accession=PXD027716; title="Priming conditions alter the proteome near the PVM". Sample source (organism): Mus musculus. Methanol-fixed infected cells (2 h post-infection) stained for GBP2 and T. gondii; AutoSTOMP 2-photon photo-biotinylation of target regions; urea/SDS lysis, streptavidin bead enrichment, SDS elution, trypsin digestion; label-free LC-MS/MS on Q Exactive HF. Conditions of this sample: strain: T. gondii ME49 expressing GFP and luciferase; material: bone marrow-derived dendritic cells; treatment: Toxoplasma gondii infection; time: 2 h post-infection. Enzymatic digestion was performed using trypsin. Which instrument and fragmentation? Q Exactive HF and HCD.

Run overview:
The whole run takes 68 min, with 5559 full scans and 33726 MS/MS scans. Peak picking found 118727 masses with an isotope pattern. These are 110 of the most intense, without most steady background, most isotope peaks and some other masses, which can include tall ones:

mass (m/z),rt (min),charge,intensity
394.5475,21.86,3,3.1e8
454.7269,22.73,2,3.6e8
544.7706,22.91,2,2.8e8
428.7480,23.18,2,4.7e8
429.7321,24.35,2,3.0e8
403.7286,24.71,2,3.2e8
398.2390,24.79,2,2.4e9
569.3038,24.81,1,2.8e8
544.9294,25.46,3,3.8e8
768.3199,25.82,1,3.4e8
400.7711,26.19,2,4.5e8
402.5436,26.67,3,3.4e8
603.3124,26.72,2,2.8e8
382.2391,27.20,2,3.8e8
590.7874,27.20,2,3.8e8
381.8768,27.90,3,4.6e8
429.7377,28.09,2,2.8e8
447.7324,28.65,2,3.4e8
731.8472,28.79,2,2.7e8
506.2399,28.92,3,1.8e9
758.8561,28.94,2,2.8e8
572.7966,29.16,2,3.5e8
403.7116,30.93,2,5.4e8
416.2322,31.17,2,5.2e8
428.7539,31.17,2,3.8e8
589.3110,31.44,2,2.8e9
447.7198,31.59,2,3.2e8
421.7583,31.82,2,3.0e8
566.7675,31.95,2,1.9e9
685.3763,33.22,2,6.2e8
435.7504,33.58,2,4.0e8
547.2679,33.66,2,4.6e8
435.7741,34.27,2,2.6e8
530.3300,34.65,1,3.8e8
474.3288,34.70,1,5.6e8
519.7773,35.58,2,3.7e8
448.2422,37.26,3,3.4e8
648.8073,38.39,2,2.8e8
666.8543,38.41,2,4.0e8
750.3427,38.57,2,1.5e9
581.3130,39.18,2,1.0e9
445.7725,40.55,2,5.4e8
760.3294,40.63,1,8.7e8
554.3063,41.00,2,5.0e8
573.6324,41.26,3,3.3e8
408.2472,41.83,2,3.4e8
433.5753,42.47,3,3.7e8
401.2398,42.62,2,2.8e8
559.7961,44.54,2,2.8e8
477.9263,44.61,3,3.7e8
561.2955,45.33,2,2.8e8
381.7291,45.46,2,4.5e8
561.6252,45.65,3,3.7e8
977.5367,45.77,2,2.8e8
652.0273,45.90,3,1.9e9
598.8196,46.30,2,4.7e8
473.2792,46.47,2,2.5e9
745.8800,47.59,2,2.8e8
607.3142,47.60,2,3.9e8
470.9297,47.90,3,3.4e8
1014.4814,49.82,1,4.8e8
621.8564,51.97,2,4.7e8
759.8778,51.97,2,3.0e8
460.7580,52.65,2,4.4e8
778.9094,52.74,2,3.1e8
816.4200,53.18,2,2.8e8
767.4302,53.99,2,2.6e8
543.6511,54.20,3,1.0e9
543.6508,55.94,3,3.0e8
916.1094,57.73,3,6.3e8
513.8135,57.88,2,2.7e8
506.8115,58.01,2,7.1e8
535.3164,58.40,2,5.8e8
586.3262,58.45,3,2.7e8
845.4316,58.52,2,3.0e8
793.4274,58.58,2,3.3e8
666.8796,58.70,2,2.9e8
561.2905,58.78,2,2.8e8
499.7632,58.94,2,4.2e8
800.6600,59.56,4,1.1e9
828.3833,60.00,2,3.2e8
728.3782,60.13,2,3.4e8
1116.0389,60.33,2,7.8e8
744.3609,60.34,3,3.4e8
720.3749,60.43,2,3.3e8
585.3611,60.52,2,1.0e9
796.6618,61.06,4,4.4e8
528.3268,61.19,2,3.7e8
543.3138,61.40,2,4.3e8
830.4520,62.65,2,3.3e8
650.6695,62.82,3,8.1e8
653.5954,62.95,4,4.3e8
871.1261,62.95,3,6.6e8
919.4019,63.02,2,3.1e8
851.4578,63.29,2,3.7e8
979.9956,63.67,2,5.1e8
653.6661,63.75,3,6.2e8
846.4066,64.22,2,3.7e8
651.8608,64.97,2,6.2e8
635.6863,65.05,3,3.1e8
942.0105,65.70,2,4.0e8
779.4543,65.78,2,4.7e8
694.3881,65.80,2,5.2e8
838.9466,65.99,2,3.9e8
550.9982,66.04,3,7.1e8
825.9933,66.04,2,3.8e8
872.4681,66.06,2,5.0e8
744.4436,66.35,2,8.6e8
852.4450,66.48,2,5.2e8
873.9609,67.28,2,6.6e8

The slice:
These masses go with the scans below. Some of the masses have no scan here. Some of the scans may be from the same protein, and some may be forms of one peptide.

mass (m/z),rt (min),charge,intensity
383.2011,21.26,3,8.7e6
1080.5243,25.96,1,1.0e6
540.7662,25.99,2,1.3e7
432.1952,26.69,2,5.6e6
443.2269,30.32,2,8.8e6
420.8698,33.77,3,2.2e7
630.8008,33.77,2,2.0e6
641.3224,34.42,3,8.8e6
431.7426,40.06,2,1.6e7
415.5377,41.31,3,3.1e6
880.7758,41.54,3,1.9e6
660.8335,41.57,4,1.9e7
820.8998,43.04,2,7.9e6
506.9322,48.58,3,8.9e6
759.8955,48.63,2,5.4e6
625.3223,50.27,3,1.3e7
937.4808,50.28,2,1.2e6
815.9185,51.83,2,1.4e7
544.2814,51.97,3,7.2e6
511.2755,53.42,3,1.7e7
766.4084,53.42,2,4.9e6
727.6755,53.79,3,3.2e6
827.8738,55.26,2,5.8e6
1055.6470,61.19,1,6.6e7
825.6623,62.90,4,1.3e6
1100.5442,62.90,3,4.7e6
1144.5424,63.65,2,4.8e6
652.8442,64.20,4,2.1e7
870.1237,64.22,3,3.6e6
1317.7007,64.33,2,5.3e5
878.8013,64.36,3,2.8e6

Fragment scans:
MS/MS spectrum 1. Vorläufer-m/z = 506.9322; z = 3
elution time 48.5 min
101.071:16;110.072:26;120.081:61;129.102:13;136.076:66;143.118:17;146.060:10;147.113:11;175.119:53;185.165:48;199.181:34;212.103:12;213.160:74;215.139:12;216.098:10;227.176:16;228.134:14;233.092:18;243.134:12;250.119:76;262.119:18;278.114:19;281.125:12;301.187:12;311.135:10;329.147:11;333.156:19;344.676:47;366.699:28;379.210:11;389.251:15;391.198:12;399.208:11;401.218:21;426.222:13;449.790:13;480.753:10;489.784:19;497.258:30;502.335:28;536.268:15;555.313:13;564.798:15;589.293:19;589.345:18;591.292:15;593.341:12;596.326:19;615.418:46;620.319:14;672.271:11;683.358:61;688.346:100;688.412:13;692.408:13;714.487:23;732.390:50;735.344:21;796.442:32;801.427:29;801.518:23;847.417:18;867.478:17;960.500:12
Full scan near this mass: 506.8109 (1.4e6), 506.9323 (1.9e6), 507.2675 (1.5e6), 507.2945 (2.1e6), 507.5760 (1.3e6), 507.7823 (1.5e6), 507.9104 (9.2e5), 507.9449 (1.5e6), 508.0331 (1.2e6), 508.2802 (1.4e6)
Peak identities:
- 175.119: y1
- 426.222: y3
- 497.258: y4
- 596.326: y5
- 683.358: y6
- 796.442: y7
- 867.478: y8
- 564.798: y11^2
- 278.114: b2
- 391.198: b3
- 250.119: a2
- 228.134: int(LGG)
- 262.119: int(GGF)
- 333.156: int(GGFA)
- 110.072: Imm-H
- 120.081: Imm-F
- 136.076: Imm-Y
Top hit: NYLGGFALSVAHNR
Probability: 99%
From: Tyrosine-protein kinase SYK (Syk, P48025)
Looks chimeric with: LLEAQIATGGIIDPVHSHR [z=4] - b2 227.176, y3 399.208, y4 536.268, b5 555.313, y6 732.390, y7 847.417, y8 960.500

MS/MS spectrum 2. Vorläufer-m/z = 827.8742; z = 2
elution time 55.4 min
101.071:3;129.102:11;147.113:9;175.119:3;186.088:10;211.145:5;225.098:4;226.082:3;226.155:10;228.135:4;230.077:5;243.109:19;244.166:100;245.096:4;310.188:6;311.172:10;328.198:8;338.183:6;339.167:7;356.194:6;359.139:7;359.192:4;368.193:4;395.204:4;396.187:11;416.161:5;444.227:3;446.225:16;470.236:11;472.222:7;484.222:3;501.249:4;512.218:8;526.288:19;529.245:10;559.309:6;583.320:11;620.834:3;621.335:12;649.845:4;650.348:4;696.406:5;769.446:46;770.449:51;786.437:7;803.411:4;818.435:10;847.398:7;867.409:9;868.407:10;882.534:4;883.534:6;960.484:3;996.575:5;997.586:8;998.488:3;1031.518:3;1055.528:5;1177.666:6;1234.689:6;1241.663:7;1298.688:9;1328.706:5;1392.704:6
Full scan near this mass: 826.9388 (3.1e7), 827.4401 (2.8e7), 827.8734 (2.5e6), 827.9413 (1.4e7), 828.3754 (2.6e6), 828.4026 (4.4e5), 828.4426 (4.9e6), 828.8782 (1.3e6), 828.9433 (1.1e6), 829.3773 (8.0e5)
Peak identities:
- 147.113: y1
- 470.236: y4
- 583.320: y5
- 696.406: y6
- 847.398: y7
- 960.484: y8
- 1031.518: y9
- 230.077: b2
- 129.102: y1-H2O
Top hit: DNSGSYALC(triox)LLHEGK
Probability: 40%
From: Tyrosine-protein kinase SYK (Syk, P48025), if the peptide is right

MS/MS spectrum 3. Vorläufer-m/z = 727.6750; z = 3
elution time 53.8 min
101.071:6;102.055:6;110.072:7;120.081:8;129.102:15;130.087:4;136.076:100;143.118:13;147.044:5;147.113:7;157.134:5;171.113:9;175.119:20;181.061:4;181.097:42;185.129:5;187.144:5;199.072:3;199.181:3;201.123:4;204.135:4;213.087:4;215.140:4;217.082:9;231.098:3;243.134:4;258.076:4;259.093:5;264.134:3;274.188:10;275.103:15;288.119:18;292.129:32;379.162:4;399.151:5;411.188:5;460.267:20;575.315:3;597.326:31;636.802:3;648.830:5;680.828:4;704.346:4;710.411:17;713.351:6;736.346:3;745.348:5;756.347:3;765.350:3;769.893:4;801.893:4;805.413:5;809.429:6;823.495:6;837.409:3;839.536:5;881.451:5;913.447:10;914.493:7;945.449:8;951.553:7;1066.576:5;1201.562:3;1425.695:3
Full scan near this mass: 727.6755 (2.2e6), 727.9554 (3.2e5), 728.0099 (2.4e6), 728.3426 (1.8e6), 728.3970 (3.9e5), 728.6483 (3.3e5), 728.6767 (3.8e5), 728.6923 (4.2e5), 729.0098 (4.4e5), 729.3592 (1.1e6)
Peak identities:
- 175.119: y1
- 274.188: y2
- 460.267: y3
- 597.326: y4
- 710.411: y5
- 823.495: y6
- 951.553: y7
- 1066.576: y8
- 680.828: y10^2
- 745.348: y11^2
- 801.893: y12^2
- 837.409: y13^2
- 945.449: y15^2
- 292.129: b2
- 379.162: b3
- 648.830: y10-CH4SO^2
- 1425.695: y11-CH4SO
- 713.351: y11-CH4SO^2
- 736.346: y11-H2O^2
- 769.893: y12-CH4SO^2
- 805.413: y13-CH4SO^2
- 913.447: y15-CH4SO^2
- 275.103: b2-NH3
- 264.134: a2
- 157.134: int(AI-CO)
- 185.129: int(AI)
- 199.072: int(SE-H2O)
- 215.140: int(IE-CO)
- 217.082: int(SE)
- 243.134: int(IE)
- 288.119: int(SEA)
- 101.071: Imm-Q
- 102.055: Imm-E
- 110.072: Imm-H
- 136.076: Imm-Y
Top hit: YQSEAIEM(ox)M(ox)DQIIHWVR
Probability: 99%
From: N-acylglucosamine 2-epimerase (Renbp, P82343)

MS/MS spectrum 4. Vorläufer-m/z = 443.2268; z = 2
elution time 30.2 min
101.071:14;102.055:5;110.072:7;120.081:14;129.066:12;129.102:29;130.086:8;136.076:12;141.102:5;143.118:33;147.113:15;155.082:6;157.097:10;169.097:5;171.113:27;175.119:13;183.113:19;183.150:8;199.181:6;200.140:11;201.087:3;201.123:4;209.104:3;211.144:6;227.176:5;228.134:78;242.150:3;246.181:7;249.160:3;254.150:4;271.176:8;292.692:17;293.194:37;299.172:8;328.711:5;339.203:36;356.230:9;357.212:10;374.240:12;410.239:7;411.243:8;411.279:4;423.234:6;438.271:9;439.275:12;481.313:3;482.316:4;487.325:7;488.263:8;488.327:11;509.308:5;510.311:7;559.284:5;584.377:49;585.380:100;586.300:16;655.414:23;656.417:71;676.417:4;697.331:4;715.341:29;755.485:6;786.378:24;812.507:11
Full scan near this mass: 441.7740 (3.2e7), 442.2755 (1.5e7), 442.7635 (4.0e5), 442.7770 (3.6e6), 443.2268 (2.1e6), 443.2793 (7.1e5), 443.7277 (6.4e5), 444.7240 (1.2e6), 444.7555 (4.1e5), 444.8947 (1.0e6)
Peak identities:
- 175.119: y1
- 423.234: y3
- 586.300: y4
- 715.341: y5
- 786.378: y6
- 171.113: b2
- 697.331: y5-H2O
- 143.118: a2
- 102.055: Imm-E
- 120.081: Imm-F
- 136.076: Imm-Y
Top hit: VAEYTFR
Probability: 99%
From: N-acylglucosamine 2-epimerase (Renbp, P82343)
Looks chimeric with: AGVAPLQVK [z=2] - b2 129.066, y1 147.113, b3 228.134, y2 246.181, b4 299.172, y3 374.240, y4 487.325, b6 509.308, y5 584.377, y6 655.414

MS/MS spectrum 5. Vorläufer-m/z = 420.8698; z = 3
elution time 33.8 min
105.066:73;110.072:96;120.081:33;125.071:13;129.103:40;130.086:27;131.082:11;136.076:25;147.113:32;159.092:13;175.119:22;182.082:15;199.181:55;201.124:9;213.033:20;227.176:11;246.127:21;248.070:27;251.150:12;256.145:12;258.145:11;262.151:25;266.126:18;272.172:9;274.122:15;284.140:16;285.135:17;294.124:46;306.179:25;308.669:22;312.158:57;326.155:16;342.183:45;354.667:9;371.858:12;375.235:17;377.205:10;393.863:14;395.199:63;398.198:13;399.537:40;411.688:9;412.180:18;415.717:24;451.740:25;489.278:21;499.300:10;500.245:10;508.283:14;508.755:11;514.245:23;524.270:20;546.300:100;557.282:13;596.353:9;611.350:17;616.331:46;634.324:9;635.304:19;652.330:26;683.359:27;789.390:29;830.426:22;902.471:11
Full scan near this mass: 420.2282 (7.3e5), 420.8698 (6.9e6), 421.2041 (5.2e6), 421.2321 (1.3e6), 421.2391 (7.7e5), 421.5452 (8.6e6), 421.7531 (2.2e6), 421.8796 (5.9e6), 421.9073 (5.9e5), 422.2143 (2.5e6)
Peak identities:
- 175.119: y1
- 262.151: y2
- 375.235: y3
- 489.278: y4
- 546.300: y5
- 683.359: y6
- 342.183: y6^2
- 830.426: y7
- 415.717: y7^2
- 508.755: y8^2
- 557.282: y9^2
- 371.858: y9^3
- 500.245: y8-NH3^2
- 514.245: b4-CH4SO
- 399.537: p-CH4SO^3
- 110.072: Imm-H
- 120.081: Imm-F
- 159.092: Imm-W
Top hit: M(ox)PWFHGNISR
Probability: 99%
From: Tyrosine-protein kinase SYK (Syk, P48025)
Looks chimeric with: SC(cam)LLHQFTEK [z=3] - y1 147.113, b2 248.070, y3 377.205, y4 524.270, y5 652.330, y6 789.390, y7 902.471

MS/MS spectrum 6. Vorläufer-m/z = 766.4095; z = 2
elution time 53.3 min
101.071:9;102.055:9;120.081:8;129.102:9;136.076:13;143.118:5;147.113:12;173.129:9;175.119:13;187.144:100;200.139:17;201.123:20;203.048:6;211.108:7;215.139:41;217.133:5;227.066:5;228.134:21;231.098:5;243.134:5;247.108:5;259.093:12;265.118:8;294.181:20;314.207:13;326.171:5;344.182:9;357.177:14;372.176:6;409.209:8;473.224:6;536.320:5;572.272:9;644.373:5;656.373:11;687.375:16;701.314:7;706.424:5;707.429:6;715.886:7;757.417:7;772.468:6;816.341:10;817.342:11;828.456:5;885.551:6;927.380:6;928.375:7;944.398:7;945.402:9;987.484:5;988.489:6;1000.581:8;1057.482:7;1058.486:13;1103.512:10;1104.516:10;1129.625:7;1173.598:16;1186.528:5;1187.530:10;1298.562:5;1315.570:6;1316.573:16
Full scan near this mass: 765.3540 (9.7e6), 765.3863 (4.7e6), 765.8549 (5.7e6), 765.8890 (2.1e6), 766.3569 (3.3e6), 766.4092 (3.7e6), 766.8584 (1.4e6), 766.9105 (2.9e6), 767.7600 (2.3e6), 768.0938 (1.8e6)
Peak identities:
- 175.119: y1
- 644.373: y5
- 772.468: y6
- 885.551: y7
- 1000.581: y8
- 1129.625: y9
- 687.375: y11^2
- 715.886: y12^2
- 228.134: a3
- 102.055: Imm-E
- 120.081: Imm-F
Top hit: TGPFEDLKENLIR
Probability: 99%
From: Tyrosine-protein kinase SYK (Syk, P48025)
Looks chimeric with: TLEELQDEYDFK [z=2] - y1 147.113, b2 215.139, y2 294.181, b3 344.182, y3 409.209, b4 473.224, y4 572.272, y5 701.314, y6 816.341, y7 944.398, y8 1057.482, y9 1186.528, y10 1315.570

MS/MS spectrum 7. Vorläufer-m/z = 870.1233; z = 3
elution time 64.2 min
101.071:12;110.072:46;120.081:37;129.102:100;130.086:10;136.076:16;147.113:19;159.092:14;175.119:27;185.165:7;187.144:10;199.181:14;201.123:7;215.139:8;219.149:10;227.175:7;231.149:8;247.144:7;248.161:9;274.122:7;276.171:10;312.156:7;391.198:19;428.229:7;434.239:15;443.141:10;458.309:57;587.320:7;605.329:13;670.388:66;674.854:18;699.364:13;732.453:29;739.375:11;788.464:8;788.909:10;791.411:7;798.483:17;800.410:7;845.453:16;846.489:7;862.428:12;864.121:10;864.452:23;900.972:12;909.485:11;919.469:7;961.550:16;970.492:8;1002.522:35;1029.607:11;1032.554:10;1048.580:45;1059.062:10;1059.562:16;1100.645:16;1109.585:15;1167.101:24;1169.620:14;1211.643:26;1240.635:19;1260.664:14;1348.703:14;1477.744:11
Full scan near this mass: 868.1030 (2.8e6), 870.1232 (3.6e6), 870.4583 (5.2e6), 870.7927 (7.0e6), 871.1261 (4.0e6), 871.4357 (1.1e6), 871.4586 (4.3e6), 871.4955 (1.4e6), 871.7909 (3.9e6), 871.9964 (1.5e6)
Peak identities:
- 175.119: y1
- 458.309: y4
- 670.388: y6
- 798.483: y7
- 961.550: y8
- 1048.580: y9
- 1211.643: y10
- 1348.703: y11
- 674.854: y11^2
- 1477.744: y12
- 739.375: y12^2
- 788.909: y13^2
- 845.453: y14^2
- 909.485: y15^2
- 1002.522: y16^2
- 1059.062: y17^2
- 1109.585: y18^2
- 1167.101: y19^2
- 1240.635: y20^2
- 276.171: b2
- 391.198: b3
- 605.329: b5
- 791.411: b6
- 919.469: b7
- 1032.554: b8
- 1260.664: b10
- 699.364: b11^2
- 900.972: y15-NH3^2
- 587.320: b5-H2O
- 864.121: p-H2O^3
- 864.452: p-NH3^3
- 187.144: int(TL-CO)
- 199.181: int(LL-CO)
- 215.139: int(TL)
- 227.175: int(LL)
- 428.229: int(LWQ)
- 101.071: Imm-Q
- 110.072: Imm-H
- 120.081: Imm-F
- 136.076: Imm-Y
- 159.092: Imm-W
- 1059.562: y17^2 iso1
Top hit: KFDTLWQLVEHYSYKPDGLLR
Probability: 99%
From: Tyrosine-protein kinase SYK (Syk, P48025)

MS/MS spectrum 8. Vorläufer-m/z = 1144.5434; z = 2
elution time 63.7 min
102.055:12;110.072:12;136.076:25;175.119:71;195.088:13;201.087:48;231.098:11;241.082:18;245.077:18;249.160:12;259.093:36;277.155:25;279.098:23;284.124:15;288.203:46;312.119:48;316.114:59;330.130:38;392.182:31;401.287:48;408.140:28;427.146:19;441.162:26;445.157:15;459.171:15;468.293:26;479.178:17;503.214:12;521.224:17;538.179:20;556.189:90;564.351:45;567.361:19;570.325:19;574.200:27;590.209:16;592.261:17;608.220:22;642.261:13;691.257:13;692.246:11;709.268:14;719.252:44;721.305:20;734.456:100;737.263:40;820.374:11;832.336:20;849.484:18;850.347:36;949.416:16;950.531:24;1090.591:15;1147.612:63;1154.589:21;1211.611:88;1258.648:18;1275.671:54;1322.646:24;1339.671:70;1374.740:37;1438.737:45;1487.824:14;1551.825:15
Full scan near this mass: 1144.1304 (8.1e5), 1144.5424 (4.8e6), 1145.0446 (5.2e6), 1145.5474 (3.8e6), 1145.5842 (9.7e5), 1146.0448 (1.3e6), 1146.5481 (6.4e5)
Peak identities:
- 175.119: y1
- 288.203: y2
- 401.287: y3
- 564.351: y4
- 734.456: y6
- 849.484: y7
- 950.531: y8
- 1154.589: y10
- 1211.611: y11
- 1339.671: y12
- 1438.737: y13
- 1551.825: y14
- 259.093: b2
- 330.130: b3
- 459.171: b4
- 574.200: b5
- 737.263: b6
- 850.347: b7
- 949.416: b8
- 1090.591: y10-CH4SO
- 1147.612: y11-CH4SO
- 1275.671: y12-CH4SO
- 1322.646: y12-NH3
- 1374.740: y13-CH4SO
- 1487.824: y14-CH4SO
- 241.082: b2-H2O
- 312.119: b3-H2O
- 441.162: b4-H2O
- 556.189: b5-H2O
- 719.252: b6-H2O
- 832.336: b7-H2O
- 102.055: a1
- 231.098: a2
- 709.268: a6
- 201.087: int(EA)
- 245.077: int(ED)
- 249.160: int(YL-CO)
- 277.155: int(YL)
- 279.098: int(DY)
- 316.114: int(AED)
- 392.182: int(DYL)
- 408.140: int(EDY)
- 445.157: int(EAED)
- 479.178: int(AEDY)
- 521.224: int(EDYL)
- 136.076: Imm-Y
Top hit: EEAEDYLVQGGM(ox)TDGLYLLR
Probability: 99%
From: Tyrosine-protein kinase SYK (Syk, P48025)

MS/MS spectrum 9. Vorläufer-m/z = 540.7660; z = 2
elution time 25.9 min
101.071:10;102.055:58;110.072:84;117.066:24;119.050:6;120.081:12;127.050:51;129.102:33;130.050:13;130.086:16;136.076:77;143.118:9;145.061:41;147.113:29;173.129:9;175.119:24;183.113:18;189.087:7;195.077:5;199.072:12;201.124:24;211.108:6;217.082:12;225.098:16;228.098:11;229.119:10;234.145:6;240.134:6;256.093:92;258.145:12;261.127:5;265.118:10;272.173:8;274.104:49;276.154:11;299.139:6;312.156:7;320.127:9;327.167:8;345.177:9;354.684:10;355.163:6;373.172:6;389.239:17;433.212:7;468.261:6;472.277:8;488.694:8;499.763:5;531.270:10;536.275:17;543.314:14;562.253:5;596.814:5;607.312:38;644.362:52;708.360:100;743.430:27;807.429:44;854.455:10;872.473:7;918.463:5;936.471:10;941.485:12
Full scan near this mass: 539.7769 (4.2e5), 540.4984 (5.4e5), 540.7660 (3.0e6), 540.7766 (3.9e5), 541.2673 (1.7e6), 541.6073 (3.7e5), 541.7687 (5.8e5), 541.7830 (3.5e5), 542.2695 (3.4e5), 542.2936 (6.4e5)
Peak identities:
- 147.113: y1
- 276.154: y2
- 389.239: y3
- 536.275: y4
- 607.312: y5
- 708.360: y6
- 354.684: y6^2
- 807.429: y7
- 936.471: y8
- 145.061: b2
- 274.104: b3
- 373.172: b4
- 129.102: y1-H2O
- 130.086: y1-NH3
- 258.145: y2-H2O
- 472.277: y4-CH4SO
- 543.314: y5-CH4SO
- 644.362: y6-CH4SO
- 743.430: y7-CH4SO
- 872.473: y8-CH4SO
- 918.463: y8-H2O
- 127.050: b2-H2O
- 256.093: b3-H2O
- 355.163: b4-H2O
- 117.066: a2
- 345.177: a4
- 173.129: int(VT-CO)
- 183.113: int(VT-H2O)
- 189.087: int(SE-CO)
- 199.072: int(SE-H2O)
- 201.124: int(VT)
- 211.108: int(EV-H2O)
- 217.082: int(SE)
- 229.119: int(EV)
- 261.127: int(M(ox)L)
- 320.127: int(TAM(ox))
- 433.212: int(TAM(ox)L)
- 102.055: Imm-E
Top hit: GSEVTAM(ox)LEK
Probability: 99%
From: Tyrosine-protein kinase SYK (Syk, P48025)

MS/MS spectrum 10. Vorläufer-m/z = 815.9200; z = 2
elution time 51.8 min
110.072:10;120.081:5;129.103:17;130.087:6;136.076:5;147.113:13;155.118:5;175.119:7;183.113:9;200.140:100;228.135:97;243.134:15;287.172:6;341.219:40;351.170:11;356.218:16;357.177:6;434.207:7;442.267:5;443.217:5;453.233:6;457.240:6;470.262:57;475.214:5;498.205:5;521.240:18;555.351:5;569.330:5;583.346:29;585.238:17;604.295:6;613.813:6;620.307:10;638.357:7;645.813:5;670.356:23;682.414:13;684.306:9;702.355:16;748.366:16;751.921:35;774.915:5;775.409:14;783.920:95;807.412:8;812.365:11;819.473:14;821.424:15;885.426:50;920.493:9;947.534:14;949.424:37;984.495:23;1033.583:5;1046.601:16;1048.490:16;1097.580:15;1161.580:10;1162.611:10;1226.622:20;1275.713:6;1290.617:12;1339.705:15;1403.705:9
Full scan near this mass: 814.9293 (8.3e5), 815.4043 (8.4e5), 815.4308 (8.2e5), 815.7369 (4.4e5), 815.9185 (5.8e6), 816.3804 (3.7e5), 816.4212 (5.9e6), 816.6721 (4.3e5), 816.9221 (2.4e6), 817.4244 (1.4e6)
Peak identities:
- 147.113: y1
- 351.170: y3
- 498.205: y4
- 585.238: y5
- 684.306: y6
- 812.365: y7
- 949.424: y8
- 475.214: y8^2
- 1048.490: y9
- 1161.580: y10
- 1290.617: y11
- 645.813: y11^2
- 1403.705: y12
- 702.355: y12^2
- 228.135: b2
- 341.219: b3
- 470.262: b4
- 583.346: b5
- 682.414: b6
- 819.473: b7
- 947.534: b8
- 1046.601: b9
- 129.103: y1-H2O
- 130.087: y1-NH3
- 287.172: y3-CH4SO
- 434.207: y4-CH4SO
- 521.240: y5-CH4SO
- 620.307: y6-CH4SO
- 748.366: y7-CH4SO
- 885.426: y8-CH4SO
- 443.217: y8-CH4SO^2
- 984.495: y9-CH4SO
- 1097.580: y10-CH4SO
- 1226.622: y11-CH4SO
- 613.813: y11-CH4SO^2
- 1339.705: y12-CH4SO
- 670.356: y12-CH4SO^2
- 453.233: b4-NH3
- 200.140: a2
- 442.267: a4
- 555.351: a5
- 783.920: p-CH4SO^2
- 807.412: p-NH3^2
- 243.134: int(IE)
- 356.218: int(IIE)
- 110.072: Imm-H
Top hit: NIIELVHQVSM(ox)GM(ox)K
Probability: 99%
From: Tyrosine-protein kinase SYK (Syk, P48025)

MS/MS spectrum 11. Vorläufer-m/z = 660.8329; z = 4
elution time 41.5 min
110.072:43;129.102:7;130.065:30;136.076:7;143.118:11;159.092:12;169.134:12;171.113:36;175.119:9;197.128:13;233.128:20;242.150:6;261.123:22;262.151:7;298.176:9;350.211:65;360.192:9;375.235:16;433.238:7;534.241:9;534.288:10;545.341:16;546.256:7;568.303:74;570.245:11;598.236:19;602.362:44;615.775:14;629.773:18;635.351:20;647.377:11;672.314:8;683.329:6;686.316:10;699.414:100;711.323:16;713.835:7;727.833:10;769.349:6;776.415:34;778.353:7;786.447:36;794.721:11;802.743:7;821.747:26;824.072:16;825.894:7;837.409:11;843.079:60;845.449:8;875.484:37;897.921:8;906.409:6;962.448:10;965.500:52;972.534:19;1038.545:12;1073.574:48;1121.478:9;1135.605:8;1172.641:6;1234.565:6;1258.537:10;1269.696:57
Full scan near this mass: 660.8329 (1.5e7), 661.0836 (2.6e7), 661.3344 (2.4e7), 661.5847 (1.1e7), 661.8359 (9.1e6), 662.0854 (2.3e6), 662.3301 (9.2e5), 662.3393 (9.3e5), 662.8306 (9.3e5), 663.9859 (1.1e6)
Peak identities:
- 175.119: y1
- 262.151: y2
- 375.235: y3
- 545.341: y5
- 602.362: y6
- 699.414: y7
- 350.211: y7^2
- 786.447: y8
- 972.534: y9
- 1073.574: y10
- 1172.641: y11
- 1269.696: y12
- 635.351: y12^2
- 965.500: y19^2
- 824.072: y24^3
- 843.079: y25^3
- 171.113: b2
- 242.150: b3
- 711.323: b7
- 1234.565: b13
- 686.316: b14^2
- 825.894: b17-H2O^2
- 962.448: b19-H2O^2
- 143.118: a2
- 683.329: a7
- 169.134: int(PV-CO)
- 197.128: int(PV)
- 298.176: int(PVT)
- 110.072: Imm-H
- 159.092: Imm-W
Top hit: IGAQM(ox)GHPGSPNAHPVTWSPGGIISR
Probability: 99%
From: Tyrosine-protein kinase SYK (Syk, P48025)
Looks chimeric with: ADPYVEITGTAGK [z=2] - y5 433.238, y6 534.288, b5 546.256, y7 647.377, y8 776.415, y9 875.484, y10 1038.545, y11 1135.605

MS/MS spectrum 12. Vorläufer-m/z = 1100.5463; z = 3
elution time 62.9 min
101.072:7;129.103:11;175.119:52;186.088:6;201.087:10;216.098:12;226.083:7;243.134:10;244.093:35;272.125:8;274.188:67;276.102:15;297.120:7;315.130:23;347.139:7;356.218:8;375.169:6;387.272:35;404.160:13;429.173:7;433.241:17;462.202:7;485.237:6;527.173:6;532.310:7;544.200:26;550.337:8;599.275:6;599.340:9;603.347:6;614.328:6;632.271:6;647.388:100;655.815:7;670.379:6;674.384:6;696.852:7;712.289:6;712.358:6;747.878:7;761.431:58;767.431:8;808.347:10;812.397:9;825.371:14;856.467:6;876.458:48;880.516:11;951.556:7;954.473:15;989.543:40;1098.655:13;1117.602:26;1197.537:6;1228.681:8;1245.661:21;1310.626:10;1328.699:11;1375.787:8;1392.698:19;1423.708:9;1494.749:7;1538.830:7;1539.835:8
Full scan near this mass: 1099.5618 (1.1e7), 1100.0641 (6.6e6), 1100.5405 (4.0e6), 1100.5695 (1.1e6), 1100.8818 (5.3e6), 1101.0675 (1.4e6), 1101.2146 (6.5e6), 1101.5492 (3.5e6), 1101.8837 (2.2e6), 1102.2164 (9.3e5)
Peak identities:
- 175.119: y1
- 274.188: y2
- 387.272: y3
- 550.337: y4
- 647.388: y5
- 761.431: y6
- 876.458: y7
- 989.543: y8
- 1117.602: y9
- 1245.661: y10
- 1392.698: y11
- 696.852: y11^2
- 244.093: b2
- 315.130: b3
- 429.173: b4
- 544.200: b5
- 712.289: b7
- 825.371: b8
- 1197.537: b11
- 599.275: b11^2
- 1310.626: b12
- 655.815: b12^2
- 1423.708: b13
- 712.358: b13^2
- 1494.749: b14
- 747.878: b14^2
- 812.397: b15^2
- 954.473: b18^2
- 614.328: y10-H2O^2
- 1328.699: y11-CH4SO
- 226.083: b2-H2O
- 297.120: b3-H2O
- 527.173: b5-NH3
- 808.347: b8-NH3
- 216.098: a2
- 186.088: int(AN)
- 201.087: int(EA)
- 243.134: int(EL)
- 272.125: int(AEA)
- 276.102: int(M(ox)Q)
- 356.218: int(ELL)
- 375.169: int(VM(ox)Q)
- 404.160: int(M(ox)QQ)
- 485.237: int(QQLD)
- 101.072: Imm-Q
Top hit: NEANDPALKDELLAEANVM(ox)QQLDNPYIVR
Probability: 99%
From: Tyrosine-protein kinase SYK (Syk, P48025)

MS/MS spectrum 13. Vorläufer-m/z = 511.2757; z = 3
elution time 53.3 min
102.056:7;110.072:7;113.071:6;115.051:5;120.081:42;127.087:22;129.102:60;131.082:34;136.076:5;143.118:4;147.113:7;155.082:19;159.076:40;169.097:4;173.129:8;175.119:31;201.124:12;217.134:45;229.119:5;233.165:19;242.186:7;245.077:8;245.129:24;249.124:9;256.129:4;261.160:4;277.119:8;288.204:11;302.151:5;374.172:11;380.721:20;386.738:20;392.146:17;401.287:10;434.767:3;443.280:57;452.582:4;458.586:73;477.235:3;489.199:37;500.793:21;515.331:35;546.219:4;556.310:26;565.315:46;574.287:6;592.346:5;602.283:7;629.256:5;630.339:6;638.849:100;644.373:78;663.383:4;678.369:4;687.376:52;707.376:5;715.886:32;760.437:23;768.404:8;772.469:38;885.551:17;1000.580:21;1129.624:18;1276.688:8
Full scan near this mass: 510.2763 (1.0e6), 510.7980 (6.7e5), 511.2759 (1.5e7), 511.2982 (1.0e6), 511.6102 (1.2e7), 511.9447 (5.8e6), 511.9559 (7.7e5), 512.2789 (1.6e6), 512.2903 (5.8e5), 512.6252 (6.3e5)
Same neutral mass as scan 6, in a different charge state and at about the same time. Recurring here: scan 6's y1, y5, y6, y7, y8, y9, y11^2 and y12^2.
Peak identities:
- 175.119: y1
- 288.204: y2
- 401.287: y3
- 515.331: y4
- 644.373: y5
- 772.469: y6
- 386.738: y6^2
- 885.551: y7
- 443.280: y7^2
- 1000.580: y8
- 500.793: y8^2
- 1129.624: y9
- 565.315: y9^2
- 1276.688: y10
- 638.849: y10^2
- 687.376: y11^2
- 458.586: y11^3
- 715.886: y12^2
- 159.076: b2
- 256.129: b3
- 434.767: y7-NH3^2
- 556.310: y9-H2O^2
- 630.339: y10-NH3^2
- 678.369: y11-H2O^2
- 707.376: y12-NH3^2
- 629.256: b6-H2O
- 131.082: a2
- 127.087: int(GP-CO)
- 155.082: int(GP)
- 201.124: int(DL-CO)
- 217.134: int(PF-CO)
- 229.119: int(DL)
- 242.186: int(LK)
- 245.077: int(ED)
- 245.129: int(PF)
- 249.124: int(FE-CO)
- 277.119: int(FE)
- 302.151: int(GPF)
- 374.172: int(PFE)
- 392.146: int(FED)
- 489.199: int(PFED)
- 602.283: int(PFEDL)
- 102.056: Imm-E
- 120.081: Imm-F
Top hit: TGPFEDLKENLIR
Probability: 99%
From: Tyrosine-protein kinase SYK (Syk, P48025)

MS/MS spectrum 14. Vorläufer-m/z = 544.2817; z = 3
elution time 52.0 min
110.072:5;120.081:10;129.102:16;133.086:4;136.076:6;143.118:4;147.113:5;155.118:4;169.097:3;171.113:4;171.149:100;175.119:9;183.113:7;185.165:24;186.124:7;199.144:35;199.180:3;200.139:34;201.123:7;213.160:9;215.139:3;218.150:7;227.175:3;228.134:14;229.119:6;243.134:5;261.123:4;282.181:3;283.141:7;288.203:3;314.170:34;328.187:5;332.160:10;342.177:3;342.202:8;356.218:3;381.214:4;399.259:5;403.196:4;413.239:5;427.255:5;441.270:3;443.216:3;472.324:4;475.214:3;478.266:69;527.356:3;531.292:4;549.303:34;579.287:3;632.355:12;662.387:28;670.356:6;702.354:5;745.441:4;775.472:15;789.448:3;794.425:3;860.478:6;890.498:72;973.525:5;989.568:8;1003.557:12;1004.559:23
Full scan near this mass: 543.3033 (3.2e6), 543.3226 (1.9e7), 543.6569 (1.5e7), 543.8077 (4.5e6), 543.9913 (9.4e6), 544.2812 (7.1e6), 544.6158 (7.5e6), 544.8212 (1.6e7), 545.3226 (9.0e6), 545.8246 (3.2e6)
The same neutral mass as scan 10, in a different charge state and at about the same time. Recurring here: that scan's b2, y1, y8^2 and y12^2.
Peak identities:
- 147.113: y1
- 475.214: y8^2
- 702.354: y12^2
- 228.134: b2
- 129.102: y1-H2O
- 443.216: y8-CH4SO^2
- 670.356: y12-CH4SO^2
- 200.139: a2
- 110.072: Imm-H
Top hit: NIIELVHQVSM(ox)GM(ox)K
Probability: 60%
From: Tyrosine-protein kinase SYK (Syk, P48025), if the peptide is right
Looks chimeric with: LGGNIC(cam)ALLR [z=2] - b2 171.113, y1 175.119, y2 288.203, b4 342.177, y4 472.324, y5 632.355, y6 745.441, y9 973.525

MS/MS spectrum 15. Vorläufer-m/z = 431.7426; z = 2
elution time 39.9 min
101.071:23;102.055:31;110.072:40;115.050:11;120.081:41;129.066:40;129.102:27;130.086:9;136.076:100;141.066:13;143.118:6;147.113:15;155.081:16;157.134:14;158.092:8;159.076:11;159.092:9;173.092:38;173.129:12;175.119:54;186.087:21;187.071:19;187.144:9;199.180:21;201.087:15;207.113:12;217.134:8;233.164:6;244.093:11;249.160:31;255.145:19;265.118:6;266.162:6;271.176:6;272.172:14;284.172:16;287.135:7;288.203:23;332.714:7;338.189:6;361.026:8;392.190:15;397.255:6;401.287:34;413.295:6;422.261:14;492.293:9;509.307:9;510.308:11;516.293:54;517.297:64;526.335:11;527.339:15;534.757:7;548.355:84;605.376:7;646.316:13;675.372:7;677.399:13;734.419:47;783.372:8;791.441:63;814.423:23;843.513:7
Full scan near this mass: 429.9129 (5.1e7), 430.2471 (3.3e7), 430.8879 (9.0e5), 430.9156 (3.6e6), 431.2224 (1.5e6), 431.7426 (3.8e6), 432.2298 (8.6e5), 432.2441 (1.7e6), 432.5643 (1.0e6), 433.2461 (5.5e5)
Peak identities:
- 175.119: y1
- 288.203: y2
- 401.287: y3
- 548.355: y4
- 677.399: y5
- 734.419: y6
- 791.441: y7
- 129.066: b2
- 186.087: b3
- 271.176: y2-NH3
- 101.071: a2
- 158.092: a3
- 244.093: int(GGE)
- 102.055: Imm-E
- 120.081: Imm-F
Top hit: AGGEFLLR
Probability: 99%
From: N-acylglucosamine 2-epimerase (Renbp, P82343)

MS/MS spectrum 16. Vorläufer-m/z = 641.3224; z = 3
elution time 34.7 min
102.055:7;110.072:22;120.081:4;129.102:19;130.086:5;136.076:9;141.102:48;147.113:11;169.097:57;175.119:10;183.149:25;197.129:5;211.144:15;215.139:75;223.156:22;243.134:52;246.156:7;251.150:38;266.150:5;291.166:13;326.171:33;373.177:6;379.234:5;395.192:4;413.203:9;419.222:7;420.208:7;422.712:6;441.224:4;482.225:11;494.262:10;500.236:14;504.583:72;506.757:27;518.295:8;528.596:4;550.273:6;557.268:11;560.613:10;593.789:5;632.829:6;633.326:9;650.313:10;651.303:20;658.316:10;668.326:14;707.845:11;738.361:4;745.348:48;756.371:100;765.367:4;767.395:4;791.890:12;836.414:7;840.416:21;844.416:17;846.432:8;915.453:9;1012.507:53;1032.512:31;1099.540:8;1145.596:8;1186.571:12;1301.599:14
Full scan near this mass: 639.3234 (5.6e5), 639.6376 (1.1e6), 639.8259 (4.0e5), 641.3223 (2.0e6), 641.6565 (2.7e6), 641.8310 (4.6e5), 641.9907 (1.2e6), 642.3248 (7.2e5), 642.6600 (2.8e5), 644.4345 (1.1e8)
Peak identities:
- 147.113: y1
- 291.166: y3
- 420.208: y4
- 557.268: y5
- 658.316: y6
- 745.348: y7
- 373.177: y7^2
- 844.416: y8
- 422.712: y8^2
- 915.453: y9
- 1012.507: y10
- 506.757: y10^2
- 1099.540: y11
- 550.273: y11^2
- 1186.571: y12
- 593.789: y12^2
- 1301.599: y13
- 651.303: y13^2
- 707.845: y14^2
- 756.371: y15^2
- 791.890: y16^2
- 840.416: y17^2
- 560.613: y17^3
- 243.134: b2
- 129.102: y1-H2O
- 130.086: y1-NH3
- 215.139: a2
- 141.102: int(PA-CO)
- 169.097: int(PA)
- 183.149: int(PL-CO)
- 211.144: int(PL)
- 266.150: int(PAP)
- 326.171: int(PLD)
- 379.234: int(PAPL)
- 395.192: int(EPAP)
- 413.203: int(PLDS)
- 494.262: int(PAPLD)
- 500.236: int(PLDSS)
- 102.055: Imm-E
- 110.072: Imm-H
Top hit: LEPAPLDSSPAVSTHEGSK
Probability: 99%
From: N-acylglucosamine 2-epimerase (Renbp, P82343)

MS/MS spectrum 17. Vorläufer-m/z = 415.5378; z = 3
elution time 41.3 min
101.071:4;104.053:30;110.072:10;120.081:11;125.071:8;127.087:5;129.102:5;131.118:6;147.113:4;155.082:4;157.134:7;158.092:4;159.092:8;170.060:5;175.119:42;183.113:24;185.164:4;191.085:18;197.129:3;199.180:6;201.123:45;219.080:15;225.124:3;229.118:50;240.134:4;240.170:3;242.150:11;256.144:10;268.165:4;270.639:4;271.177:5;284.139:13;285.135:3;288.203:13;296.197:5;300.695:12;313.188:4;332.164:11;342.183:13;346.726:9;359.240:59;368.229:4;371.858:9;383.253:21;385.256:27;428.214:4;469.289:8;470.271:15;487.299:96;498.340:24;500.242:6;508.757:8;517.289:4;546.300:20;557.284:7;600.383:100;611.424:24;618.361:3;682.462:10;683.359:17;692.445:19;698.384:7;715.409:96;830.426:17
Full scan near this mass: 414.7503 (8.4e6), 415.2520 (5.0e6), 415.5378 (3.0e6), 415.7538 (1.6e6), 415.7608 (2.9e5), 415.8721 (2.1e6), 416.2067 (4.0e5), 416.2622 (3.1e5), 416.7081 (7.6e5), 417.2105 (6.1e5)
Against scan 5, the neutral mass is about 16.00 Da lighter. Recurring here: scan 5's y1, y5, y6, y6^2, y7, y8^2, y9^2 and y9^3.
Peak identities:
- 175.119: y1
- 546.300: y5
- 683.359: y6
- 342.183: y6^2
- 830.426: y7
- 508.757: y8^2
- 557.284: y9^2
- 371.858: y9^3
- 158.092: y1-NH3
- 500.242: y8-NH3^2
- 104.053: Imm-M
- 110.072: Imm-H
- 120.081: Imm-F
- 159.092: Imm-W
Top hit: MPWFHGNISR
Probability: 95%
Also possible: MPWFHGNSIR [5%]
From: Tyrosine-protein kinase SYK (Syk, P48025)

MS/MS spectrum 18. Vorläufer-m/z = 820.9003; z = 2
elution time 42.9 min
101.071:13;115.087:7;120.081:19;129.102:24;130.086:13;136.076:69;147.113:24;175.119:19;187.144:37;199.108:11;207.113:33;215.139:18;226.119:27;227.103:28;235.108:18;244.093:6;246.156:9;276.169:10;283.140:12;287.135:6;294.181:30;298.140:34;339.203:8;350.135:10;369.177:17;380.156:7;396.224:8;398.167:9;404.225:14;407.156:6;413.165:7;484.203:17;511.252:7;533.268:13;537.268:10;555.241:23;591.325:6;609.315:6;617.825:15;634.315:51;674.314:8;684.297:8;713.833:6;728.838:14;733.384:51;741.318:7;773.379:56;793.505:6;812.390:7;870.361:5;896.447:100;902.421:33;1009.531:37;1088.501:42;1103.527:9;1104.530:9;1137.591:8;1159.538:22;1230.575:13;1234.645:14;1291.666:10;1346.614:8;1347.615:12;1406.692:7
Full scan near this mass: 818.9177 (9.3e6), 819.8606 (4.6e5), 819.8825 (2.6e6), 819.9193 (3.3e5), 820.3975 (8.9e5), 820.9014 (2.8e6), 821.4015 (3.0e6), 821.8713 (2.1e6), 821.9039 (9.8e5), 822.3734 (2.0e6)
Peak identities:
- 175.119: y1
- 276.169: y2
- 404.225: y3
- 533.268: y4
- 634.315: y5
- 733.384: y6
- 896.447: y7
- 1009.531: y8
- 1137.591: y9
- 1234.645: y10
- 617.825: y10^2
- 1291.666: y11
- 1406.692: y12
- 235.108: b2
- 350.135: b3
- 407.156: b4
- 609.315: y10-NH3^2
- 1347.615: b12-H2O
- 207.113: a2
- 812.390: p-NH3^2
- 226.119: int(PQ)
- 244.093: int(ADG)
- 283.140: int(GPQ)
- 339.203: int(PQL)
- 396.224: int(GPQL)
- 398.167: int(DGPQ)
- 101.071: Imm-Q
- 136.076: Imm-Y
Top hit: YADGPQLYVTEQTR
Probability: 99%
From: Engulfment and cell motility protein 2 (Elmo2, Q8BHL5)

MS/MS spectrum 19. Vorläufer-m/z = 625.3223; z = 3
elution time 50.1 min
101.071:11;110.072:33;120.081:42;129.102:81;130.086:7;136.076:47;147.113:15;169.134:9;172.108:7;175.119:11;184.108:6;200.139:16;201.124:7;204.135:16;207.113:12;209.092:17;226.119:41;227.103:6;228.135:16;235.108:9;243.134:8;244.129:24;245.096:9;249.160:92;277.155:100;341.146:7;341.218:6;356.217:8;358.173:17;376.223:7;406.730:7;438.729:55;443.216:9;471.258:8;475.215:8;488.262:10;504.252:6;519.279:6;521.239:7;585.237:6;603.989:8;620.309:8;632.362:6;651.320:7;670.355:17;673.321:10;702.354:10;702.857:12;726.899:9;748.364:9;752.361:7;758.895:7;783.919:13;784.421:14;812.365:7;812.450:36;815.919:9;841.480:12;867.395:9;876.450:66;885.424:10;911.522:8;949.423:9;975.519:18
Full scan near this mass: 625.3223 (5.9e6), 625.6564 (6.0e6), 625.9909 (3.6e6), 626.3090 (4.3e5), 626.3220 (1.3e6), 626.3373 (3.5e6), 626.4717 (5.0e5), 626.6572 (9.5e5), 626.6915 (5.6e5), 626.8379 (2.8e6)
Relative to scan 10, this peptide measures about 243.12 Da heavier. Recurring here: that scan's y1, y5, y7, y8, y8^2 and y12^2. Shifted by that mass: that scan's b2 to 471.258 (b4 here).
Peak identities:
- 147.113: y1
- 585.237: y5
- 812.365: y7
- 949.423: y8
- 475.215: y8^2
- 702.354: y12^2
- 758.895: y13^2
- 815.919: y14^2
- 244.129: b2
- 358.173: b3
- 471.258: b4
- 129.102: y1-H2O
- 130.086: y1-NH3
- 521.239: y5-CH4SO
- 620.309: y6-CH4SO
- 748.364: y7-CH4SO
- 885.424: y8-CH4SO
- 443.216: y8-CH4SO^2
- 670.355: y12-CH4SO^2
- 726.899: y13-CH4SO^2
- 783.919: y14-CH4SO^2
- 226.119: b2-H2O
- 227.103: b2-NH3
- 341.146: b3-NH3
- 603.989: p-CH4SO^3
- 101.071: Imm-Q
- 110.072: Imm-H
- 702.857: y12^2 iso1
- 784.421: y14-CH4SO^2 iso1
Top hit: DKNIIELVHQVSM(ox)GM(ox)K
Probability: 85%
From: Tyrosine-protein kinase SYK (Syk, P48025)

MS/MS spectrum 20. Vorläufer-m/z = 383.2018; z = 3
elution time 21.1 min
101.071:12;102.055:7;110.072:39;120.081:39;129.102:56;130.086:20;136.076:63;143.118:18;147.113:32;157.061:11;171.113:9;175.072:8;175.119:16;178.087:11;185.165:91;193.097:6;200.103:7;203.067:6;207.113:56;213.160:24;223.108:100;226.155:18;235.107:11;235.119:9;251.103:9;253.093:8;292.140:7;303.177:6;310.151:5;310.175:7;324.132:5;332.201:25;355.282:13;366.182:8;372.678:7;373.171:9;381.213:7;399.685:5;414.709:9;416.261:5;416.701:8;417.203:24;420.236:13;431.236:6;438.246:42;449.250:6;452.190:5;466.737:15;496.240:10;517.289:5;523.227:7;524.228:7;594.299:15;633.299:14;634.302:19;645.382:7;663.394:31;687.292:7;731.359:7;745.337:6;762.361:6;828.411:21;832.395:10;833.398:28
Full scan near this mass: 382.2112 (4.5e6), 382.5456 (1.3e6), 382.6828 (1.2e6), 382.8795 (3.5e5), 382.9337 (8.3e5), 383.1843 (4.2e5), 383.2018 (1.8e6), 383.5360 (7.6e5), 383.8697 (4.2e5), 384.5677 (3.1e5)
Peak identities:
- 147.113: y1
- 438.246: y4
- 663.394: y6
- 332.201: y6^2
- 449.250: y8^2
- 251.103: b2
- 129.102: y1-H2O
- 130.086: y1-NH3
- 420.236: y4-H2O
- 223.108: a2
- 292.140: int(PGH)
- 517.289: int(PKPGH)
- 110.072: Imm-H
- 120.081: Imm-F
- 136.076: Imm-Y
Top hit: SYSFPKPGHK
Probability: 90%
From: Tyrosine-protein kinase SYK (Syk, P48025)
Looks chimeric with: VLVAQHDAYK [z=3] - b2 213.160, y2 310.175, y3 381.213, y4 496.240, y5 633.299, y7 832.395

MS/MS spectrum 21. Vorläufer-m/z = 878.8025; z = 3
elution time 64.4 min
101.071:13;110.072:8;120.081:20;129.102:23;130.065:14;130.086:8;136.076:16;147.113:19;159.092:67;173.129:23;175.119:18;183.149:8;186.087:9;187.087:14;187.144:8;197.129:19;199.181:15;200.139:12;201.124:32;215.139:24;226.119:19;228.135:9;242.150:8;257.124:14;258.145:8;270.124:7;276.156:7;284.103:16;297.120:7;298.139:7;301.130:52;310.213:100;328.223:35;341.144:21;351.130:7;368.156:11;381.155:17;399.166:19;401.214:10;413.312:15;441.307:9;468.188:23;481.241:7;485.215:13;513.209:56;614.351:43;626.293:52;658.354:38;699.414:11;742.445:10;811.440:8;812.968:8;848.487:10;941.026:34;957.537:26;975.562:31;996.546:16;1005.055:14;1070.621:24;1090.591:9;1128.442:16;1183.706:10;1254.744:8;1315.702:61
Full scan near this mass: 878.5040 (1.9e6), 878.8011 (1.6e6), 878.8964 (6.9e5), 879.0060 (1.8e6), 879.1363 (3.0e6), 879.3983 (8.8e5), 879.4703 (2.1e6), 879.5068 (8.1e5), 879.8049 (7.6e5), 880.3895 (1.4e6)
Peak identities:
- 147.113: y1
- 276.156: y2
- 614.351: y5
- 742.445: y6
- 957.537: y8
- 1070.621: y9
- 1183.706: y10
- 1254.744: y11
- 812.968: y14^2
- 848.487: y15^2
- 941.026: y17^2
- 1005.055: y18^2
- 399.166: b3
- 513.209: b4
- 626.293: b5
- 129.102: y1-H2O
- 130.086: y1-NH3
- 258.145: y2-H2O
- 996.546: y18-NH3^2
- 381.155: b3-H2O
- 485.215: a4
- 257.124: int(GQA)
- 101.071: Imm-Q
- 159.092: Imm-W
Top hit: (pyro)-QTWNLQGQALEQAIISQKPQLEK
Probability: 99%
From: Tyrosine-protein kinase SYK (Syk, P48025)

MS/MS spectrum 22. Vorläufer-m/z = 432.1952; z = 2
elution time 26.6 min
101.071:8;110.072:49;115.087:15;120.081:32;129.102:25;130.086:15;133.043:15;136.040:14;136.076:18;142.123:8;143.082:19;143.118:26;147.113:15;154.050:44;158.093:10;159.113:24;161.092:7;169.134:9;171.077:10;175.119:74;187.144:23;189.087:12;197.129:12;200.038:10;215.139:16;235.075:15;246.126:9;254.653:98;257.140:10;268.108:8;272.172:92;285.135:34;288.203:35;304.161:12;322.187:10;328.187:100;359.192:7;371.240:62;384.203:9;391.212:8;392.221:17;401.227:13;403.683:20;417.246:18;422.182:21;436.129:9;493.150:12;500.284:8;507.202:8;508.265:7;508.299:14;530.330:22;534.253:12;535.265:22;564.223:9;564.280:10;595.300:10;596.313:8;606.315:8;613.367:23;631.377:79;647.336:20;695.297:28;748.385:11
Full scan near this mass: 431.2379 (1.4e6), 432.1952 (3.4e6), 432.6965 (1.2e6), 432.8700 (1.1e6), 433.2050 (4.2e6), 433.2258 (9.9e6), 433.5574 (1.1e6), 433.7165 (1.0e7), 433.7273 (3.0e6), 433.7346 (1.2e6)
Peak identities:
- 175.119: y1
- 272.172: y2
- 371.240: y3
- 508.299: y4
- 254.653: y4^2
- 328.187: y5^2
- 403.683: y6^2
- 493.150: b4
- 158.093: y1-NH3
- 384.203: int(FHV)
- 436.129: int(C(triox)FH)
- 110.072: Imm-H
- 120.081: Imm-F
Top hit: GC(triox)FHVPR
Probability: 90%
From: N-acylglucosamine 2-epimerase (Renbp, P82343)

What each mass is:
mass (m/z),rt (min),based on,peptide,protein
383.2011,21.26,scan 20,SYSFPKPGHK,Syk
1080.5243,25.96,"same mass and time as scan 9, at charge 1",GSEVTAM(ox)LEK,Syk
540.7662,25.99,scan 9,GSEVTAM(ox)LEK,Syk
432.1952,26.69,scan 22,GC(triox)FHVPR,Renbp
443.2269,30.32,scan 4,VAEYTFR,Renbp
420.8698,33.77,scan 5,M(ox)PWFHGNISR,Syk
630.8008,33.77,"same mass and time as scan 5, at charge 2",M(ox)PWFHGNISR,Syk
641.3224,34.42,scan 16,LEPAPLDSSPAVSTHEGSK,Renbp
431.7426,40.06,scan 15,AGGEFLLR,Renbp
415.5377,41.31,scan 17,MPWFHGNISR,Syk
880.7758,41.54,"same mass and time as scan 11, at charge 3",IGAQM(ox)GHPGSPNAHPVTWSPGGIISR,Syk
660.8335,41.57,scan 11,IGAQM(ox)GHPGSPNAHPVTWSPGGIISR,Syk
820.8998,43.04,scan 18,YADGPQLYVTEQTR,Elmo2
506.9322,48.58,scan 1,NYLGGFALSVAHNR,Syk
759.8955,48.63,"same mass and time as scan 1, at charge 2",NYLGGFALSVAHNR,Syk
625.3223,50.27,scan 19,DKNIIELVHQVSM(ox)GM(ox)K,Syk
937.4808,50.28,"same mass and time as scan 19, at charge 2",DKNIIELVHQVSM(ox)GM(ox)K,Syk
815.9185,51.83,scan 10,NIIELVHQVSM(ox)GM(ox)K,Syk
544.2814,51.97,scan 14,NIIELVHQVSM(ox)GM(ox)K (uncertain),"Syk, if the peptide is right"
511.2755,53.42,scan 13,TGPFEDLKENLIR,Syk
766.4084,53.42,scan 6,TGPFEDLKENLIR,Syk
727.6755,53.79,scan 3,YQSEAIEM(ox)M(ox)DQIIHWVR,Renbp
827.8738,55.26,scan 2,DNSGSYALC(triox)LLHEGK (only a guess),"Syk, if the peptide is right"
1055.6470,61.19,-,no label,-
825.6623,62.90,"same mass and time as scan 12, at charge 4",NEANDPALKDELLAEANVM(ox)QQLDNPYIVR,Syk
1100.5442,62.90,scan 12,NEANDPALKDELLAEANVM(ox)QQLDNPYIVR,Syk
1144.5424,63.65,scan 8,EEAEDYLVQGGM(ox)TDGLYLLR,Syk
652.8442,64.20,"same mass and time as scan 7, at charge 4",KFDTLWQLVEHYSYKPDGLLR,Syk
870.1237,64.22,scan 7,KFDTLWQLVEHYSYKPDGLLR,Syk
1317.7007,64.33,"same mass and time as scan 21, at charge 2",(pyro)-QTWNLQGQALEQAIISQKPQLEK,Syk
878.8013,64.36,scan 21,(pyro)-QTWNLQGQALEQAIISQKPQLEK,Syk

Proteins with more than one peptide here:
- Scans 1, 5, 6, 7, 8, 9, 10, 11, 12, 13, 17, 19, 20 and 21: 12 peptides of Tyrosine-protein kinase SYK (Syk, P48025). These scans cover residues 22-41, 45-58, 116-128, 133-155, 165-174, 232-252, 261-286, 289-298, 400-428, 462-477 and 572-581 of its 629 residues. Scans 2 and 14 may belong here too.
- Scans 3, 4, 15, 16 and 22: 5 peptides of N-acylglucosamine 2-epimerase (Renbp, P82343). These scans cover residues 86-93, 143-159, 342-348, 379-385 and 401-419 of its 419 residues.